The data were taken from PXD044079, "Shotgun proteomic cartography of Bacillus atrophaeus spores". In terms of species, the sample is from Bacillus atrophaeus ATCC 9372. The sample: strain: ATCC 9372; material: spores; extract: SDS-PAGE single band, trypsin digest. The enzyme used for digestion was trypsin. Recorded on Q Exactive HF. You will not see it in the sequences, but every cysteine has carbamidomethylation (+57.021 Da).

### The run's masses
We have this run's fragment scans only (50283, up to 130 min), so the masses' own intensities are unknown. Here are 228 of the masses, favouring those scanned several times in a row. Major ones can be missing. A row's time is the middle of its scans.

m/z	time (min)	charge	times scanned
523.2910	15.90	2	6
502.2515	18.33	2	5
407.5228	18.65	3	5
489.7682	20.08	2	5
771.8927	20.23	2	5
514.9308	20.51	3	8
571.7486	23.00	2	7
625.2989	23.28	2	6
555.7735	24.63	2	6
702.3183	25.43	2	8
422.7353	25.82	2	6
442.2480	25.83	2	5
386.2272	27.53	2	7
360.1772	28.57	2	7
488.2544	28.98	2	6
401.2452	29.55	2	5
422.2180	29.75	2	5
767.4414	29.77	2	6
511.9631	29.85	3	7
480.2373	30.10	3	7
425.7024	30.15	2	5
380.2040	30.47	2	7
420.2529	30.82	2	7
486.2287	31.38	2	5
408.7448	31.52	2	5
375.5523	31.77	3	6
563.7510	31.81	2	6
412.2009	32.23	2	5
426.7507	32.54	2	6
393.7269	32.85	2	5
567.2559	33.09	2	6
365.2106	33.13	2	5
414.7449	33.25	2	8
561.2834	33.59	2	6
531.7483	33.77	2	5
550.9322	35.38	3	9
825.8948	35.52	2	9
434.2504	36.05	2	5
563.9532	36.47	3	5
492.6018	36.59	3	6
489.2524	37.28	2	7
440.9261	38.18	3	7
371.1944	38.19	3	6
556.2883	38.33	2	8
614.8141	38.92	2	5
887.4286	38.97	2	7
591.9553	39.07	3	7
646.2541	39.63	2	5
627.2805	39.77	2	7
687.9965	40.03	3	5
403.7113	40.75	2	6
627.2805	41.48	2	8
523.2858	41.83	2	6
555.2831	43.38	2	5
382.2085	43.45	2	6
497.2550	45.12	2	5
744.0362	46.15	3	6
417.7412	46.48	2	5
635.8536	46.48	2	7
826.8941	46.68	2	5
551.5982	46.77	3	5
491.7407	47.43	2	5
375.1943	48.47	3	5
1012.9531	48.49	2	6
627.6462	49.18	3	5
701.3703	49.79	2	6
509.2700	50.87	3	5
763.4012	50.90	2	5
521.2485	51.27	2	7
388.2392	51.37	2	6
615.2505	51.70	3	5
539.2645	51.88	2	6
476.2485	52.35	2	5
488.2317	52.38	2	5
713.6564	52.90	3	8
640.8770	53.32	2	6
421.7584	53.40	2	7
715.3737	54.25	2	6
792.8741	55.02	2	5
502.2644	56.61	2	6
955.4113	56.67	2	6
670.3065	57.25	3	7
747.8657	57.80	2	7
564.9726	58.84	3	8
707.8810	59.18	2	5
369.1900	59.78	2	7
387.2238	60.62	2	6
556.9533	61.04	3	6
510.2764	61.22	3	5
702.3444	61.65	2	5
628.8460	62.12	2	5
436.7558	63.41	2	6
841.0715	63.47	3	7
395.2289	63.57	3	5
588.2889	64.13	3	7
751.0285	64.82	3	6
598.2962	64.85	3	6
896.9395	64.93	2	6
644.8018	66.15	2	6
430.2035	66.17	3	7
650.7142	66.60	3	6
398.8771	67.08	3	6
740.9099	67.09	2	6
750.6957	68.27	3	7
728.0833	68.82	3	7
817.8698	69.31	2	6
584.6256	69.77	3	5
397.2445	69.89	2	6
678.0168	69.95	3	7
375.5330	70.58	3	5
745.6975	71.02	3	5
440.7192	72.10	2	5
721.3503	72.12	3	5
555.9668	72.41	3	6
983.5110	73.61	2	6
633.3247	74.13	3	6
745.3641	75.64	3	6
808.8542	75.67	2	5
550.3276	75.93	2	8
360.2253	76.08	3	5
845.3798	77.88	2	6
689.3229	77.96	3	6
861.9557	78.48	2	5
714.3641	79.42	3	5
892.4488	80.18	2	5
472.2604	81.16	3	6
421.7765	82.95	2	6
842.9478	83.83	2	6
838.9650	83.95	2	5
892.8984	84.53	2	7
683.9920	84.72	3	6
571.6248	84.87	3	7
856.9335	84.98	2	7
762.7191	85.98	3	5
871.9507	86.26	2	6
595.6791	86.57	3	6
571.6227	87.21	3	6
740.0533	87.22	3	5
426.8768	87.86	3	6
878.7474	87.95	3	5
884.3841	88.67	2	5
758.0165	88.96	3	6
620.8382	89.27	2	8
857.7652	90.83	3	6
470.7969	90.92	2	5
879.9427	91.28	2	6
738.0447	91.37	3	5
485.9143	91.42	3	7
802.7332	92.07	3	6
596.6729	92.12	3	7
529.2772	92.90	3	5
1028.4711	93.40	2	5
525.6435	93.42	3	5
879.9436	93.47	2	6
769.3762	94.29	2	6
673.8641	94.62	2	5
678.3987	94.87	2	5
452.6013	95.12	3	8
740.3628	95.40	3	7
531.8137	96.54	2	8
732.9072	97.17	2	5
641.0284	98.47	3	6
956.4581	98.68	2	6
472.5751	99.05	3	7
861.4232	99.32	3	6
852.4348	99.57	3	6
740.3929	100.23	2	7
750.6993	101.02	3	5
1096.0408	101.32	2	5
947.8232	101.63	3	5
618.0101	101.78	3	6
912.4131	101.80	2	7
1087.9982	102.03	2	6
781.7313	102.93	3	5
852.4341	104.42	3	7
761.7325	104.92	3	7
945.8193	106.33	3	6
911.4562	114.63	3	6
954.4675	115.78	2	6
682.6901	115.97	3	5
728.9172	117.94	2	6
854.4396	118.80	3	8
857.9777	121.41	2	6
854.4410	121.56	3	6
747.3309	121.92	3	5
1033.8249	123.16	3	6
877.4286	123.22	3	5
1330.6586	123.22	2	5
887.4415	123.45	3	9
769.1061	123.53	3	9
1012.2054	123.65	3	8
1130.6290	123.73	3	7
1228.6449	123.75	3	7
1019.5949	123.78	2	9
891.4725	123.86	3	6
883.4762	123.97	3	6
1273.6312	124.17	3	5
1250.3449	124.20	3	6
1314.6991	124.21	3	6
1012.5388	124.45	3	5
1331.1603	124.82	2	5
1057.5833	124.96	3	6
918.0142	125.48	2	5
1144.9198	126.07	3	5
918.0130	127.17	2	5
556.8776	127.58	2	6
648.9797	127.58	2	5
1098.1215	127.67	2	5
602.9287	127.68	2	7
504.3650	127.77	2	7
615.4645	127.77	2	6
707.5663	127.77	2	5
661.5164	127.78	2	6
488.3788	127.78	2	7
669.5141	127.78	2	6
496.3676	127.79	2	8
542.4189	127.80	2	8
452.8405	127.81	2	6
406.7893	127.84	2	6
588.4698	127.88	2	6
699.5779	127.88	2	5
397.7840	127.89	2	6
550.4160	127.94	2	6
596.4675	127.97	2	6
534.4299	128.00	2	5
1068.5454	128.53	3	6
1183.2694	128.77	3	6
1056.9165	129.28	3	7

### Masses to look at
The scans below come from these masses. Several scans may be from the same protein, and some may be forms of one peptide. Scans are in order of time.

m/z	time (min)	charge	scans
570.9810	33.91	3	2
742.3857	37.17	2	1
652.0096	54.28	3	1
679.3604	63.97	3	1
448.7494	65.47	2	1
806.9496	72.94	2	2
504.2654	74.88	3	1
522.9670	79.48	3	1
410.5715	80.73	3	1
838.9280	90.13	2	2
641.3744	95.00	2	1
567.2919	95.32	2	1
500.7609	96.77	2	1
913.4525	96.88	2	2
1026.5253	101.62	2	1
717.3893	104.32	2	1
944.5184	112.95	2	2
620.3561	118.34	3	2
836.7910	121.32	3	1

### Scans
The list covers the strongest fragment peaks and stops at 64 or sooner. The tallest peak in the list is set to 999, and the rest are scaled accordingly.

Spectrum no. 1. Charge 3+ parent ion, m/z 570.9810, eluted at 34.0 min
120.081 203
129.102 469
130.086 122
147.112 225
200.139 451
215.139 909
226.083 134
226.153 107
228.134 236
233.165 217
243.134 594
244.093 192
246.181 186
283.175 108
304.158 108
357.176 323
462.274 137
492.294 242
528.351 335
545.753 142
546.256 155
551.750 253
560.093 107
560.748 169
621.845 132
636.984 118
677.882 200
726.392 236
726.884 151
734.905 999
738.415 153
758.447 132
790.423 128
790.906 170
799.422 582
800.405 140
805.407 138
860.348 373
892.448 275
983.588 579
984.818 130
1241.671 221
Sequences that fit:
1. IENIEEPKTEPGKVK [99%]
Peak assignments:
| m/z | ion |
|---|---|
| 129.102 | y1-H2O |
| 130.086 | y1-NH3 |
| 147.112 | y1 |
| 200.139 | int(NI-CO) |
| 215.139 | a2 |
| 226.083 | int(EN-H2O) |
| 226.153 | int(PK) |
| 228.134 | int(NI) |
| 243.134 | b2 |
| 244.093 | int(EN) |
| 246.181 | y2 |
| 283.175 | int(PGK) |
| 357.176 | b3 |
| 492.294 | y9^2+ |
| 528.351 | y5 |
| 677.882 | y12^2+ |
| 726.392 | y13-NH3^2+ |
| 734.905 | y13^2+ |
| 790.423 | y14-H2O^2+ |
| 790.906 | y14-NH3^2+ |
| 799.422 | y14^2+ |
| 983.588 | y9 |
| 1241.671 | y11 |

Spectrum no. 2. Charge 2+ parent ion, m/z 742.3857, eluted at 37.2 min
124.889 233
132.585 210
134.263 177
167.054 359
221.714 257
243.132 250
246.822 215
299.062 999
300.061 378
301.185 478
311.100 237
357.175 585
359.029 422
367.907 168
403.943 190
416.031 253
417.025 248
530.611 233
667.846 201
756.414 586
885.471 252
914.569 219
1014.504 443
Compared with scan 1, this peptide measures about 227.16 Da lighter. Recurring here: that scan's b2 and b3. Moved by the same mass: scan 1's y5 to 301.185 (y3 here), y9 to 756.414 (y7 here), y11 to 1014.504 (y9 here).
Sequences that fit:
1. IENIEEPKTEPGK [99%]
Peak assignments:
| m/z | ion |
|---|---|
| 243.132 | b2 |
| 301.185 | y3 |
| 357.175 | b3 |
| 756.414 | y7 |
| 885.471 | y8 |
| 1014.504 | y9 |

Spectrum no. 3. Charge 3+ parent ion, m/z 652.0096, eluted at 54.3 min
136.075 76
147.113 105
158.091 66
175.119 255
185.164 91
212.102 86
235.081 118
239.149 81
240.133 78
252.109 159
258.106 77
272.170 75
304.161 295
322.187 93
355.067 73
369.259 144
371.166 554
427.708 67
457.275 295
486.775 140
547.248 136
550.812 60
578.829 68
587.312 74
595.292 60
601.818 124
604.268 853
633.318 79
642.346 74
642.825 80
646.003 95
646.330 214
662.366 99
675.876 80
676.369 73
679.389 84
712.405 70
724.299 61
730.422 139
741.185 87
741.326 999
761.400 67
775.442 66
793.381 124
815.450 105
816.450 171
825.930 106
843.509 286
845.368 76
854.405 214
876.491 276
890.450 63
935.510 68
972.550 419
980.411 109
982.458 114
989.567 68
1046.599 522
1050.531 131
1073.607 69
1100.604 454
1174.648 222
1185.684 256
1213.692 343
Sequences that fit:
1. VLRPYTLEQIHGNEER [99%]
Peak assignments:
| m/z | ion |
|---|---|
| 136.075 | imm. Y |
| 158.091 | y1-NH3 |
| 175.119 | y1 |
| 185.164 | a2 |
| 258.106 | int(EQ) |
| 304.161 | y2 |
| 369.259 | b3 |
| 371.166 | y6^2+ |
| 427.708 | y7^2+ |
| 486.775 | b8^2+ |
| 547.248 | y4 |
| 550.812 | b9^2+ |
| 604.268 | y5 |
| 646.003 | precursor-H2O^3+ |
| 646.330 | precursor-NH3^3+ |
| 675.876 | b11^2+ |
| 712.405 | b6-H2O |
| 724.299 | y6-NH3 |
| 730.422 | b6 |
| 741.326 | y6 |
| 761.400 | b13^2+ |
| 793.381 | y13^2+ |
| 825.930 | b14^2+ |
| 843.509 | b7 |
| 854.405 | y7 |
| 890.450 | b15^2+ |
| 972.550 | b8 |
| 982.458 | y8 |
| 1100.604 | b9 |
| 1213.692 | b10 |

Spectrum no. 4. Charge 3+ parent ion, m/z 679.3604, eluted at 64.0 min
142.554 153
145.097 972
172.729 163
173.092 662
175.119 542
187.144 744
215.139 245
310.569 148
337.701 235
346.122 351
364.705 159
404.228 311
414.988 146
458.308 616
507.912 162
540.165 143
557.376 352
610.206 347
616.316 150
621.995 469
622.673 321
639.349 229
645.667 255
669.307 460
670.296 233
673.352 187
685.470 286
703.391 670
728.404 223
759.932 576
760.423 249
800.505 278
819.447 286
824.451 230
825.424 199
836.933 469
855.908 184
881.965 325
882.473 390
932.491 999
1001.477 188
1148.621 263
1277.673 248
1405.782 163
Sequences that fit:
1. TATDEIKEGQYDKVVLAR [99%]
Peak assignments:
| m/z | ion |
|---|---|
| 145.097 | a2 |
| 173.092 | b2 |
| 175.119 | y1 |
| 346.122 | int(TDE) |
| 458.308 | y4 |
| 557.376 | y5 |
| 621.995 | y16^3+ |
| 639.349 | y11^2+ |
| 673.352 | precursor-H2O^3+ |
| 685.470 | y6 |
| 703.391 | y12^2+ |
| 759.932 | y13^2+ |
| 800.505 | y7 |
| 824.451 | y14^2+ |
| 881.965 | y15^2+ |
| 882.473 | y15^2+ isotope |
| 932.491 | y16^2+ |
| 1277.673 | y11 |
| 1405.782 | y12 |

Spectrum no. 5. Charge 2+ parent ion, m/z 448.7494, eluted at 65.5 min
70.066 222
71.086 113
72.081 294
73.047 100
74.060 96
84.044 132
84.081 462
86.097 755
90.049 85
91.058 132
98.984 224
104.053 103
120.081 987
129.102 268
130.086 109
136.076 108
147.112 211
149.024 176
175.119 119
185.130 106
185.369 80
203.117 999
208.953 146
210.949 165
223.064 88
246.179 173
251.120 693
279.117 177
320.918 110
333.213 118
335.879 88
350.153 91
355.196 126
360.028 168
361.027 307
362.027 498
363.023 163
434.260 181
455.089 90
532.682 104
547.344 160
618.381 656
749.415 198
Sequences that fit:
1. FMAITSVK [99%]
Peak assignments:
| m/z | ion |
|---|---|
| 72.081 | imm. V |
| 74.060 | imm. T |
| 84.081 | imm. K-NH3 |
| 86.097 | imm. L/I |
| 104.053 | imm. M |
| 120.081 | imm. F |
| 129.102 | y1-H2O |
| 130.086 | y1-NH3 |
| 147.112 | y1 |
| 185.130 | int(AI) |
| 246.179 | y2 |
| 251.120 | a2 |
| 279.117 | b2 |
| 333.213 | y3 |
| 350.153 | b3 |
| 434.260 | y4 |
| 547.344 | y5 |
| 618.381 | y6 |
| 749.415 | y7 |

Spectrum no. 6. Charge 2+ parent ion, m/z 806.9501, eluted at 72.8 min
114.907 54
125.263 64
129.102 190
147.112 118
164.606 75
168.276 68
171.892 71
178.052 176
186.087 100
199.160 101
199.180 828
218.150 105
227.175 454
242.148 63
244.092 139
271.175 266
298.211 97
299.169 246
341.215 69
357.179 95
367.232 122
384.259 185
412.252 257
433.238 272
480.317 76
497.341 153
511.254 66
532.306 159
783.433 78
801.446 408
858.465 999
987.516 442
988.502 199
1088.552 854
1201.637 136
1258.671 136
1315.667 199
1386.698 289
Sequences that fit:
1. LIAGGLTEGPTAVNTAK [99%]
Peak assignments:
| m/z | ion |
|---|---|
| 129.102 | y1-H2O |
| 147.112 | y1 |
| 186.087 | int(AGG) |
| 199.180 | a2 |
| 218.150 | y2 |
| 227.175 | b2 |
| 242.148 | int(IAG) |
| 298.211 | b3 |
| 299.169 | int(IAGG) |
| 384.259 | a5 |
| 412.252 | b5 |
| 433.238 | y4 |
| 532.306 | y5 |
| 783.433 | y8-H2O |
| 801.446 | y8 |
| 858.465 | y9 |
| 987.516 | y10 |
| 1088.552 | y11 |
| 1201.637 | y12 |
| 1258.671 | y13 |
| 1315.667 | y14 |
| 1386.698 | y15 |

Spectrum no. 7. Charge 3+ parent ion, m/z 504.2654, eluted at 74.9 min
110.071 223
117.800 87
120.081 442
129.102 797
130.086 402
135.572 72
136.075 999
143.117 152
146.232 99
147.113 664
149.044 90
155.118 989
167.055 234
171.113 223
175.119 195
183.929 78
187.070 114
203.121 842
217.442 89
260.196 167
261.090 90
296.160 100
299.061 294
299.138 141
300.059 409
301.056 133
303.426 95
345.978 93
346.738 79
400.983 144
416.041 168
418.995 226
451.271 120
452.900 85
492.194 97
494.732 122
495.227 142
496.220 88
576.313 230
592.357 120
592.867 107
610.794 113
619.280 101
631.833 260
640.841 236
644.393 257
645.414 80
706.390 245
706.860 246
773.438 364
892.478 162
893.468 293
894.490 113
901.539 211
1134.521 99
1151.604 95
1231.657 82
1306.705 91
Sequences that fit:
1. VMESYKEAAELIK [99%]
Peak assignments:
| m/z | ion |
|---|---|
| 129.102 | y1-H2O |
| 130.086 | y1-NH3 |
| 136.075 | imm. Y |
| 147.113 | y1 |
| 203.121 | a2 |
| 260.196 | y2 |
| 451.271 | y8^2+ |
| 576.313 | y10^2+ |
| 631.833 | y11-H2O^2+ |
| 640.841 | y11^2+ |
| 644.393 | y6 |
| 773.438 | y7 |
| 901.539 | y8 |

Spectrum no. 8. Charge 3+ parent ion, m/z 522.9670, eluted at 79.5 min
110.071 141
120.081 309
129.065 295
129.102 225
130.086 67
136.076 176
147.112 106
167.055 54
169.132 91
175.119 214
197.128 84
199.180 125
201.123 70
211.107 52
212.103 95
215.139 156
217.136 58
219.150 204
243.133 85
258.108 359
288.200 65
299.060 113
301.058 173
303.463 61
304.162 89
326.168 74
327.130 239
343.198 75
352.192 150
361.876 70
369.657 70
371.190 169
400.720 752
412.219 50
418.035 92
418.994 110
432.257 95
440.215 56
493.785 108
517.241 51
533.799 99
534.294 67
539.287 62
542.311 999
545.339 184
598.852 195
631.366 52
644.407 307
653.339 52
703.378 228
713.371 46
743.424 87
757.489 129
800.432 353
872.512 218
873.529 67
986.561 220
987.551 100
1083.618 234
Sequences that fit:
1. GAEILPNDIVIKER [99%]
Peak assignments:
| m/z | ion |
|---|---|
| 129.065 | b2 |
| 175.119 | y1 |
| 212.103 | int(PN) |
| 215.139 | int(EI-CO) |
| 243.133 | int(EI) |
| 258.108 | b3 |
| 304.162 | y2 |
| 327.130 | int(PND) |
| 343.198 | a4 |
| 371.190 | b4 |
| 432.257 | y3 |
| 440.215 | int(LPND) |
| 493.785 | y8^2+ |
| 533.799 | y9-NH3^2+ |
| 542.311 | y9^2+ |
| 545.339 | y4 |
| 598.852 | y10^2+ |
| 644.407 | y5 |
| 757.489 | y6 |
| 872.512 | y7 |
| 986.561 | y8 |
| 1083.618 | y9 |

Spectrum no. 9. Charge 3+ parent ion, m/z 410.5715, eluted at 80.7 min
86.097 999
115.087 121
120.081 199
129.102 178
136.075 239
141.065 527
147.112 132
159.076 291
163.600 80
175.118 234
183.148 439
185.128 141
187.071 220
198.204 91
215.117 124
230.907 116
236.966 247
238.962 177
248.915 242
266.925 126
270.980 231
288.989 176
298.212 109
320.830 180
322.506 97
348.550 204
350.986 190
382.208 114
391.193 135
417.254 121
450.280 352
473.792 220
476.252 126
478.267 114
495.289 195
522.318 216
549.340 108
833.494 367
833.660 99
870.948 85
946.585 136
Sequences that fit:
1. ADPLGNLVFRK [99%]
Peak assignments:
| m/z | ion |
|---|---|
| 86.097 | imm. L/I |
| 120.081 | imm. F |
| 129.102 | y1-H2O |
| 147.112 | y1 |
| 159.076 | a2 |
| 187.071 | b2 |
| 348.550 | y9^3+ |
| 382.208 | int(PLGN) |
| 417.254 | y7^2+ |
| 450.280 | y3 |
| 473.792 | y8^2+ |
| 495.289 | int(PLGNL) |
| 522.318 | y9^2+ |
| 833.494 | y7 |
| 946.585 | y8 |

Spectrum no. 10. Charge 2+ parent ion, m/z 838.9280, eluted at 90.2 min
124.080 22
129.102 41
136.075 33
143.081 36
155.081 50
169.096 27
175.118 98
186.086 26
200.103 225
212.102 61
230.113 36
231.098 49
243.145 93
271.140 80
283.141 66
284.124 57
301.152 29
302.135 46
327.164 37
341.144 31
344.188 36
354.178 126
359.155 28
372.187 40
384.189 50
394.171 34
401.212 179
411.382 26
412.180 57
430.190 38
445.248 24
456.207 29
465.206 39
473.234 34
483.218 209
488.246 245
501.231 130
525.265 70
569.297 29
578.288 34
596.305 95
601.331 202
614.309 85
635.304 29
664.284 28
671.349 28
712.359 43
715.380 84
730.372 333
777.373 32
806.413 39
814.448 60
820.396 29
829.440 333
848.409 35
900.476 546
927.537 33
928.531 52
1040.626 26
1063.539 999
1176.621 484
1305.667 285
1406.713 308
Sequences that fit:
1. AAGATEIYAVELSPER [99%]
Peak assignments:
| m/z | ion |
|---|---|
| 136.075 | imm. Y |
| 143.081 | b2 |
| 175.118 | y1 |
| 200.103 | b3 |
| 212.102 | int(GAT-H2O) |
| 230.113 | int(GAT) |
| 231.098 | int(TE) |
| 243.145 | a4 |
| 271.140 | b4 |
| 284.124 | int(ATE-H2O) |
| 301.152 | int(AGAT) |
| 302.135 | int(ATE) |
| 354.178 | b5-H2O |
| 359.155 | int(GATE) |
| 372.187 | b5 |
| 384.189 | y3-NH3 |
| 401.212 | y3 |
| 473.234 | a6 |
| 483.218 | b6-H2O |
| 488.246 | y4 |
| 501.231 | b6 |
| 596.305 | b7-H2O |
| 601.331 | y5 |
| 614.309 | b7 |
| 712.359 | y6-H2O |
| 730.372 | y6 |
| 777.373 | b8 |
| 829.440 | y7 |
| 848.409 | b9 |
| 900.476 | y8 |
| 1063.539 | y9 |
| 1176.621 | y10 |
| 1305.667 | y11 |
| 1406.713 | y12 |
Likely co-fragmented peptide: LLRAEAEGEGQQGMLLVGNVGVNR, 3+, precursor 837.44. Ions: y4 445.248, y7 715.380, y8 814.448, y9 927.537, y10 1040.626

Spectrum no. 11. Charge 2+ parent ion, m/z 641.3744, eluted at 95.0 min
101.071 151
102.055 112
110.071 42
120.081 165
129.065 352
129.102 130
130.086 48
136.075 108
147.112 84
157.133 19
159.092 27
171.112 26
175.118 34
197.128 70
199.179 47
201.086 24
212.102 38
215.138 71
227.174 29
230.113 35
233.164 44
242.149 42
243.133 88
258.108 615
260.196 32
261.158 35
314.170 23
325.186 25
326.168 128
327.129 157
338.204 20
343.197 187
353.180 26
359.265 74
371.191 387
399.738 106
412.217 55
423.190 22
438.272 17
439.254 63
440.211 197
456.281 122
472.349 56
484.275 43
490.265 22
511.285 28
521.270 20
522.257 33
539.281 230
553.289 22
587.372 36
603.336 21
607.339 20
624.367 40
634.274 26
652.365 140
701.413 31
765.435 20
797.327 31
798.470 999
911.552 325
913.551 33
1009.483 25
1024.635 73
Compared with scan 8, this peptide measures about 285.14 Da lighter. Shared peaks include scan 8's b2, b3 and b4. Shifted by that mass: scan 8's y3 to 147.112 (y1 here), y4 to 260.196 (y2 here), y5 to 359.265 (y3 here), y6 to 472.349 (y4 here), y7 to 587.372 (y5 here).
Sequences that fit:
1. GAEILPNDIVIK [99%]
Peak assignments:
| m/z | ion |
|---|---|
| 101.071 | a2 |
| 102.055 | imm. E |
| 129.065 | b2 |
| 129.102 | y1-H2O |
| 130.086 | y1-NH3 |
| 147.112 | y1 |
| 199.179 | int(IL-CO) |
| 201.086 | int(AE) |
| 212.102 | int(PN) |
| 215.138 | int(EI-CO) |
| 227.174 | int(IL) |
| 230.113 | a3 |
| 243.133 | int(EI) |
| 258.108 | b3 |
| 260.196 | y2 |
| 314.170 | int(AEI) |
| 325.186 | int(LPN) |
| 327.129 | int(PND) |
| 343.197 | a4 |
| 353.180 | b4-H2O |
| 359.265 | y3 |
| 371.191 | b4 |
| 399.738 | y7^2+ |
| 438.272 | int(ILPN) |
| 440.211 | int(LPND) |
| 456.281 | y8^2+ |
| 472.349 | y4 |
| 484.275 | b5 |
| 539.281 | int(PNDIV) |
| 587.372 | y5 |
| 652.365 | int(PNDIVI) |
| 701.413 | y6 |
| 798.470 | y7 |
| 911.552 | y8 |
| 1024.635 | y9 |

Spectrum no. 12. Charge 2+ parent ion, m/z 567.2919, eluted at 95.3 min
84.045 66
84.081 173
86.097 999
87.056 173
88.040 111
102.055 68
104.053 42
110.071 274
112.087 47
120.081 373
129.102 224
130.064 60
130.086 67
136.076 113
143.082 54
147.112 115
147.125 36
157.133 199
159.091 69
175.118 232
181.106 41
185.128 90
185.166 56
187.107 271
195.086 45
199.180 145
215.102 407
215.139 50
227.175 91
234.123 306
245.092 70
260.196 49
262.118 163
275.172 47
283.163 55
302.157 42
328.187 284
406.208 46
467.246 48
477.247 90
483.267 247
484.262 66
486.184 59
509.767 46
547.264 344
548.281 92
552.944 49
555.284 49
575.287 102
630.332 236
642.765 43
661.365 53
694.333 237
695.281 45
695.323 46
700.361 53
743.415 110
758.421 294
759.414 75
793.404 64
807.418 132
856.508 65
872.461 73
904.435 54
Sequences that fit:
1. NFNPLAAMAGK [99%]
Peak assignments:
| m/z | ion |
|---|---|
| 84.081 | imm. K-NH3 |
| 86.097 | imm. L/I |
| 87.056 | a1 |
| 104.053 | imm. M |
| 120.081 | imm. F |
| 129.102 | y1-H2O |
| 130.086 | y1-NH3 |
| 147.112 | y1 |
| 187.107 | y2-NH3 |
| 234.123 | a2 |
| 245.092 | b2-NH3 |
| 262.118 | b2 |
| 275.172 | y3 |
| 406.208 | y4 |
| 477.247 | y5 |
| 548.281 | y6 |
| 661.365 | y7 |
| 758.421 | y8 |
| 872.461 | y9 |

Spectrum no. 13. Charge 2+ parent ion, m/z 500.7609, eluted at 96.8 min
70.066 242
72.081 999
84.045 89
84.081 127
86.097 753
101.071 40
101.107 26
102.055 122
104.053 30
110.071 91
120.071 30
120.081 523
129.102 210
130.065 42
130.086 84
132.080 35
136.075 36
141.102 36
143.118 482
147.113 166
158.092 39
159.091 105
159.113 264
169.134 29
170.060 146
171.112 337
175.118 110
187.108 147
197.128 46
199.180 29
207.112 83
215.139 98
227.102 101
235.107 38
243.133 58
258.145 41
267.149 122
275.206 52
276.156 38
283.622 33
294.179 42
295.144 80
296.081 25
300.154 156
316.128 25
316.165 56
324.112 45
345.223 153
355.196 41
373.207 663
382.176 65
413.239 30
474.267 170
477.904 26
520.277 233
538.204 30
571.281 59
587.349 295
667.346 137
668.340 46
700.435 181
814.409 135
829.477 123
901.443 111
Sequences that fit:
1. VSFFFPEK [99%]
Peak assignments:
| m/z | ion |
|---|---|
| 70.066 | imm. P |
| 72.081 | imm. V |
| 84.045 | imm. E-H2O |
| 84.081 | imm. K-NH3 |
| 101.107 | imm. K |
| 102.055 | imm. E |
| 120.081 | imm. F |
| 129.102 | y1-H2O |
| 130.086 | y1-NH3 |
| 147.113 | y1 |
| 159.113 | a2 |
| 187.108 | b2 |
| 207.112 | int(SF-CO) |
| 227.102 | int(PE) |
| 235.107 | int(SF) |
| 258.145 | y2-H2O |
| 267.149 | int(FF-CO) |
| 276.156 | y2 |
| 295.144 | int(FF) |
| 316.165 | b3-H2O |
| 355.196 | y3-H2O |
| 373.207 | y3 |
| 382.176 | int(SFF) |
| 520.277 | y4 |
| 667.346 | y5 |
| 814.409 | y6 |
| 901.443 | y7 |

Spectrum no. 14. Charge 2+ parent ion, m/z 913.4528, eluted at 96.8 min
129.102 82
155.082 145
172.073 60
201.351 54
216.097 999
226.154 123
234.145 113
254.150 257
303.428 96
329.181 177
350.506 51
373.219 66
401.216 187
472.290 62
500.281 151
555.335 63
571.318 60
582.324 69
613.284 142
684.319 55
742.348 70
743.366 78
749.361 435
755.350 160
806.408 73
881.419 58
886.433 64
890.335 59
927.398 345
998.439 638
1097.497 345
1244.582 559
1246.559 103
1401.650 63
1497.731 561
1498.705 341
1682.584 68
Sequences that fit:
1. TNLPGVFVAGDAASYESK [99%]
Peak assignments:
| m/z | ion |
|---|---|
| 129.102 | y1-H2O |
| 155.082 | int(PG) |
| 216.097 | b2 |
| 234.145 | y2 |
| 254.150 | int(PGV) |
| 329.181 | b3 |
| 401.216 | int(PGVF) |
| 582.324 | b6 |
| 613.284 | y5 |
| 684.319 | y6 |
| 749.361 | y15^2+ |
| 755.350 | y7 |
| 927.398 | y9 |
| 998.439 | y10 |
| 1097.497 | y11 |
| 1244.582 | y12 |
| 1497.731 | y15 |

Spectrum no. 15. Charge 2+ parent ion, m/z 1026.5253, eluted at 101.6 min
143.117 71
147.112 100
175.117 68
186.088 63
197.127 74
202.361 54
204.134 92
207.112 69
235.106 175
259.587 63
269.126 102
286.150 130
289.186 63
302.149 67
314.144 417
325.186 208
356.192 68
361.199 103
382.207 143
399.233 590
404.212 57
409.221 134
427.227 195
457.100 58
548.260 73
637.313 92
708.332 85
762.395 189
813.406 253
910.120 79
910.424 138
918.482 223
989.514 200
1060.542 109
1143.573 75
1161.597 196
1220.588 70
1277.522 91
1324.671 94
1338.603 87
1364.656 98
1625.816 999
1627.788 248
Sequences that fit:
1. AGGAGIPGFYTAAGVGTTVAEGK [99%]
Peak assignments:
| m/z | ion |
|---|---|
| 147.112 | y1 |
| 186.088 | b3 |
| 204.134 | y2 |
| 286.150 | a5 |
| 302.149 | int(PGF) |
| 314.144 | b5 |
| 325.186 | int(GIPG) |
| 399.233 | a6 |
| 404.212 | y4 |
| 409.221 | b6-H2O |
| 427.227 | b6 |
| 762.395 | y8 |
| 813.406 | y17^2+ |
| 918.482 | y10 |
| 989.514 | y11 |
| 1060.542 | y12 |
| 1143.573 | y13-H2O |
| 1161.597 | y13 |
| 1324.671 | y14 |
| 1625.816 | y17 |

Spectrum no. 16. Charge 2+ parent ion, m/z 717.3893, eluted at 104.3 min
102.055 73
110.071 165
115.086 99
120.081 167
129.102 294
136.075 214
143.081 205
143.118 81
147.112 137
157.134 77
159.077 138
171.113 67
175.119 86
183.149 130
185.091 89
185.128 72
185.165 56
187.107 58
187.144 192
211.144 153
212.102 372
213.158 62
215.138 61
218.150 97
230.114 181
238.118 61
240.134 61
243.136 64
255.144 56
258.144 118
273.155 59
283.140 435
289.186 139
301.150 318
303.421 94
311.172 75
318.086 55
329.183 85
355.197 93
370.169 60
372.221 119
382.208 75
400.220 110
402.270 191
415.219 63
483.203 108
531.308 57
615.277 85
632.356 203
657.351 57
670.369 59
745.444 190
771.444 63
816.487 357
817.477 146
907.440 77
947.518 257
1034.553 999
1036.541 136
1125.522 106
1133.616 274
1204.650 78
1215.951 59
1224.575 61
Sequences that fit:
1. AASAVSMALTEIAAK [99%]
Peak assignments:
| m/z | ion |
|---|---|
| 102.055 | imm. E |
| 115.086 | a2 |
| 129.102 | y1-H2O |
| 143.081 | b2 |
| 143.118 | int(AV-CO) |
| 147.112 | y1 |
| 157.134 | int(AL-CO) |
| 159.077 | int(AS) |
| 171.113 | int(AV) |
| 185.128 | int(AL) |
| 187.107 | int(VS) |
| 187.144 | int(LT-CO) |
| 212.102 | b3-H2O |
| 215.138 | int(LT) |
| 218.150 | y2 |
| 230.114 | b3 |
| 240.134 | int(SAV-H2O) |
| 258.144 | int(SAV) |
| 273.155 | a4 |
| 283.140 | b4-H2O |
| 289.186 | y3 |
| 301.150 | b4 |
| 329.183 | int(ASAV) |
| 372.221 | a5 |
| 382.208 | b5-H2O |
| 400.220 | b5 |
| 402.270 | y4 |
| 415.219 | int(ALTE) |
| 531.308 | y5 |
| 632.356 | y6 |
| 745.444 | y7 |
| 816.487 | y8 |
| 947.518 | y9 |
| 1034.553 | y10 |
| 1133.616 | y11 |
| 1204.650 | y12 |

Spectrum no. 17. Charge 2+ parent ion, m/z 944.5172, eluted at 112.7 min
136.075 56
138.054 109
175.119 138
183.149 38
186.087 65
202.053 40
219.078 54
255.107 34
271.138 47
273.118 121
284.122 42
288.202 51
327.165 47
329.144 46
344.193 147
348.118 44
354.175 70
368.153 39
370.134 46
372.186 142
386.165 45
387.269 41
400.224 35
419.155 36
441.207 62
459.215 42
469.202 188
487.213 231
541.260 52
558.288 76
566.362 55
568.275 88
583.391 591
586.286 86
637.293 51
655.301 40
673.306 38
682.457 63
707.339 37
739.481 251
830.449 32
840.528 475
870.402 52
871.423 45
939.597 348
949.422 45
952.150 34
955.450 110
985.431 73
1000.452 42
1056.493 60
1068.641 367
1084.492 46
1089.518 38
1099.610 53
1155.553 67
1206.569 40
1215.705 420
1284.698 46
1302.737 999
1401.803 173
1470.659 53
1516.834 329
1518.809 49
Sequences that fit:
1. TGGGVDVSFEVTGVPVVLR [99%]
Peak assignments:
| m/z | ion |
|---|---|
| 175.119 | y1 |
| 255.107 | b4-H2O |
| 271.138 | int(GGGV) |
| 273.118 | b4 |
| 288.202 | y2 |
| 329.144 | int(GGVD) |
| 344.193 | a5 |
| 354.175 | b5-H2O |
| 372.186 | b5 |
| 387.269 | y3 |
| 459.215 | a6 |
| 469.202 | b6-H2O |
| 487.213 | b6 |
| 558.288 | a7 |
| 566.362 | y5-NH3 |
| 568.275 | b7-H2O |
| 583.391 | y5 |
| 586.286 | b7 |
| 655.301 | b8-H2O |
| 673.306 | b8 |
| 682.457 | y6 |
| 739.481 | y7 |
| 840.528 | y8 |
| 939.597 | y9 |
| 949.422 | b10 |
| 1068.641 | y10 |
| 1206.569 | b13 |
| 1215.705 | y11 |
| 1302.737 | y12 |
| 1401.803 | y13 |
| 1516.834 | y14 |
Likely co-fragmented peptide: AM[+15.9949]EAANQVDDWIEEKVDYAFGEQR, 3+, precursor 944.09. Ions: b2 219.078, b3 348.118, b4 419.155, y7 870.402, y8 985.431

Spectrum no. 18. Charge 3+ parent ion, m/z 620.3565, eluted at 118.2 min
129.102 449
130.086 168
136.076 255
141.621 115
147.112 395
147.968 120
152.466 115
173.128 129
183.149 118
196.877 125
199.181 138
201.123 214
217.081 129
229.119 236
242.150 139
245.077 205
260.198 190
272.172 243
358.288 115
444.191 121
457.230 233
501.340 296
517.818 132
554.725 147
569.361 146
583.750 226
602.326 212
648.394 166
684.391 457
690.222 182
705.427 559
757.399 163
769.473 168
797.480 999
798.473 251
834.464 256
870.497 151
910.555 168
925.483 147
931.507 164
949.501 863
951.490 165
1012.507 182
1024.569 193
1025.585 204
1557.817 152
Sequences that fit:
1. KIVLDDLIDEGFGALIK [99%]
Peak assignments:
| m/z | ion |
|---|---|
| 129.102 | y1-H2O |
| 130.086 | y1-NH3 |
| 147.112 | y1 |
| 201.123 | int(LD-CO) |
| 217.081 | int(DE-CO) |
| 229.119 | int(LD) |
| 242.150 | int(GAL) |
| 245.077 | int(DE) |
| 260.198 | y2 |
| 457.230 | int(LDDL) |
| 501.340 | y5 |
| 569.361 | b5 |
| 684.391 | b6 |
| 705.427 | y7 |
| 797.480 | b7 |
| 834.464 | y8 |
| 910.555 | b8 |
| 949.501 | y9 |
| 1025.585 | b9 |

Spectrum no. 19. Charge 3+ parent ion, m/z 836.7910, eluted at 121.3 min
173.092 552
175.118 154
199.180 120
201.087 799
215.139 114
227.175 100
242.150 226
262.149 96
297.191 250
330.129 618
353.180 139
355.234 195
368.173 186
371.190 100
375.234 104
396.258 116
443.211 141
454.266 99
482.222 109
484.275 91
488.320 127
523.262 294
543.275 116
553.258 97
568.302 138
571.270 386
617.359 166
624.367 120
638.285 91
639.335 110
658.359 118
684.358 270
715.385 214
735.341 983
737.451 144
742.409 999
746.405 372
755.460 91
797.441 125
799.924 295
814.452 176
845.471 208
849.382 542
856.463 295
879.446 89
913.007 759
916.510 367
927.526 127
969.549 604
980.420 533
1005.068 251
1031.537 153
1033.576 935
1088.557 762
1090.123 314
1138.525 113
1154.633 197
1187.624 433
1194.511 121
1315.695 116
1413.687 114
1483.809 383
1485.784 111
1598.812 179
Sequences that fit:
1. AEELGAIIIDPAKVGDAVEEIISR [99%]
Peak assignments:
| m/z | ion |
|---|---|
| 173.092 | a2 |
| 175.118 | y1 |
| 199.180 | int(II-CO) |
| 201.087 | b2 |
| 227.175 | int(II) |
| 242.150 | int(LGA) |
| 262.149 | y2 |
| 297.191 | int(PAK) |
| 330.129 | b3 |
| 355.234 | int(LGAI) |
| 371.190 | int(ELGA) |
| 375.234 | y3 |
| 396.258 | int(PAKV) |
| 443.211 | b4 |
| 482.222 | b5-H2O |
| 488.320 | y4 |
| 543.275 | a6 |
| 553.258 | b6-H2O |
| 571.270 | b6 |
| 617.359 | y5 |
| 658.359 | y12^2+ |
| 684.358 | b7 |
| 742.409 | y14^2+ |
| 746.405 | y6 |
| 797.441 | b8 |
| 799.924 | y15^2+ |
| 845.471 | y7 |
| 856.463 | y16^2+ |
| 913.007 | y17^2+ |
| 916.510 | y8 |
| 969.549 | y18^2+ |
| 1005.068 | y19^2+ |
| 1031.537 | y9 |
| 1033.576 | y20^2+ |
| 1088.557 | y10 |
| 1090.123 | y21^2+ |
| 1154.633 | y22^2+ |
| 1187.624 | y11 |
| 1483.809 | y14 |
| 1598.812 | y15 |

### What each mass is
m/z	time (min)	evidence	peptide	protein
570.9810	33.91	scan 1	IENIEEPKTEPGKVK	Acetoin reductase/2,3-butanediol dehydrogenase (A0ABM5LTJ7)
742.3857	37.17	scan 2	IENIEEPKTEPGK	Acetoin reductase/2,3-butanediol dehydrogenase (A0ABM5LTJ7)
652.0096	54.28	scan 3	VLRPYTLEQIHGNEER	Ferredoxin--NADP reductase (A0ABN3ZGN2)
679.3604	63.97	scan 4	TATDEIKEGQYDKVVLAR	menF
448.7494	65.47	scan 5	FMAITSVK	Sodium/proline symporter (A0ABN3ZG31)
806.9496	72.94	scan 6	LIAGGLTEGPTAVNTAK	Ferredoxin--NADP reductase (A0ABN3ZGN2)
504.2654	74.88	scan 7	VMESYKEAAELIK	ScoA (A0ABN3ZFS5)
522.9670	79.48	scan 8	GAEILPNDIVIKER	Acetoin reductase/2,3-butanediol dehydrogenase (A0ABM5LTJ7)
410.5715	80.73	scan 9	ADPLGNLVFRK	ScoA (A0ABN3ZFS5)
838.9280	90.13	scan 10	AAGATEIYAVELSPER	Acetoin reductase/2,3-butanediol dehydrogenase (A0ABM5LTJ7)
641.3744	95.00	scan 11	GAEILPNDIVIK	Acetoin reductase/2,3-butanediol dehydrogenase (A0ABM5LTJ7)
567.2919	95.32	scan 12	NFNPLAAMAGK	ScoA (A0ABN3ZFS5)
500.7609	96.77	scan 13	VSFFFPEK	Ferredoxin--NADP reductase (A0ABN3ZGN2)
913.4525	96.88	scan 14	TNLPGVFVAGDAASYESK	Ferredoxin--NADP reductase (A0ABN3ZGN2)
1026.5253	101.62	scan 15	AGGAGIPGFYTAAGVGTTVAEGK	ScoA (A0ABN3ZFS5)
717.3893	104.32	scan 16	AASAVSMALTEIAAK	Enolase superfamily enzyme (A0ABM5LUH9)
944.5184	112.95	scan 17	TGGGVDVSFEVTGVPVVLR	Acetoin reductase/2,3-butanediol dehydrogenase (A0ABM5LTJ7)
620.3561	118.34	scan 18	KIVLDDLIDEGFGALIK	Acetoin reductase/2,3-butanediol dehydrogenase (A0ABM5LTJ7)
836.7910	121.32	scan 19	AEELGAIIIDPAKVGDAVEEIISR	Acetoin reductase/2,3-butanediol dehydrogenase (A0ABM5LTJ7)

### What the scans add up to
- Scans 1, 2, 8, 10, 11, 17, 18 and 19: 8 peptides of Acetoin reductase/2,3-butanediol dehydrogenase (BATR1942_00630, A0ABM5LTJ7). These scans cover residues 14-28, 190-205, 209-251, 272-285 and 318-334 of its 346 residues.
- Scans 3, 6, 13 and 14: 4 peptides of Ferredoxin--NADP reductase (BATR1942_20295, A0ABN3ZGN2). These scans cover residues 46-53, 207-222, 277-294 and 297-313 of its 336 residues.
- Scans 7, 9, 12 and 15: 4 peptides of ScoA (BATR1942_17515, A0ABN3ZFS5). These scans cover residues 6-18, 111-133, 161-171 and 175-185 of its 233 residues.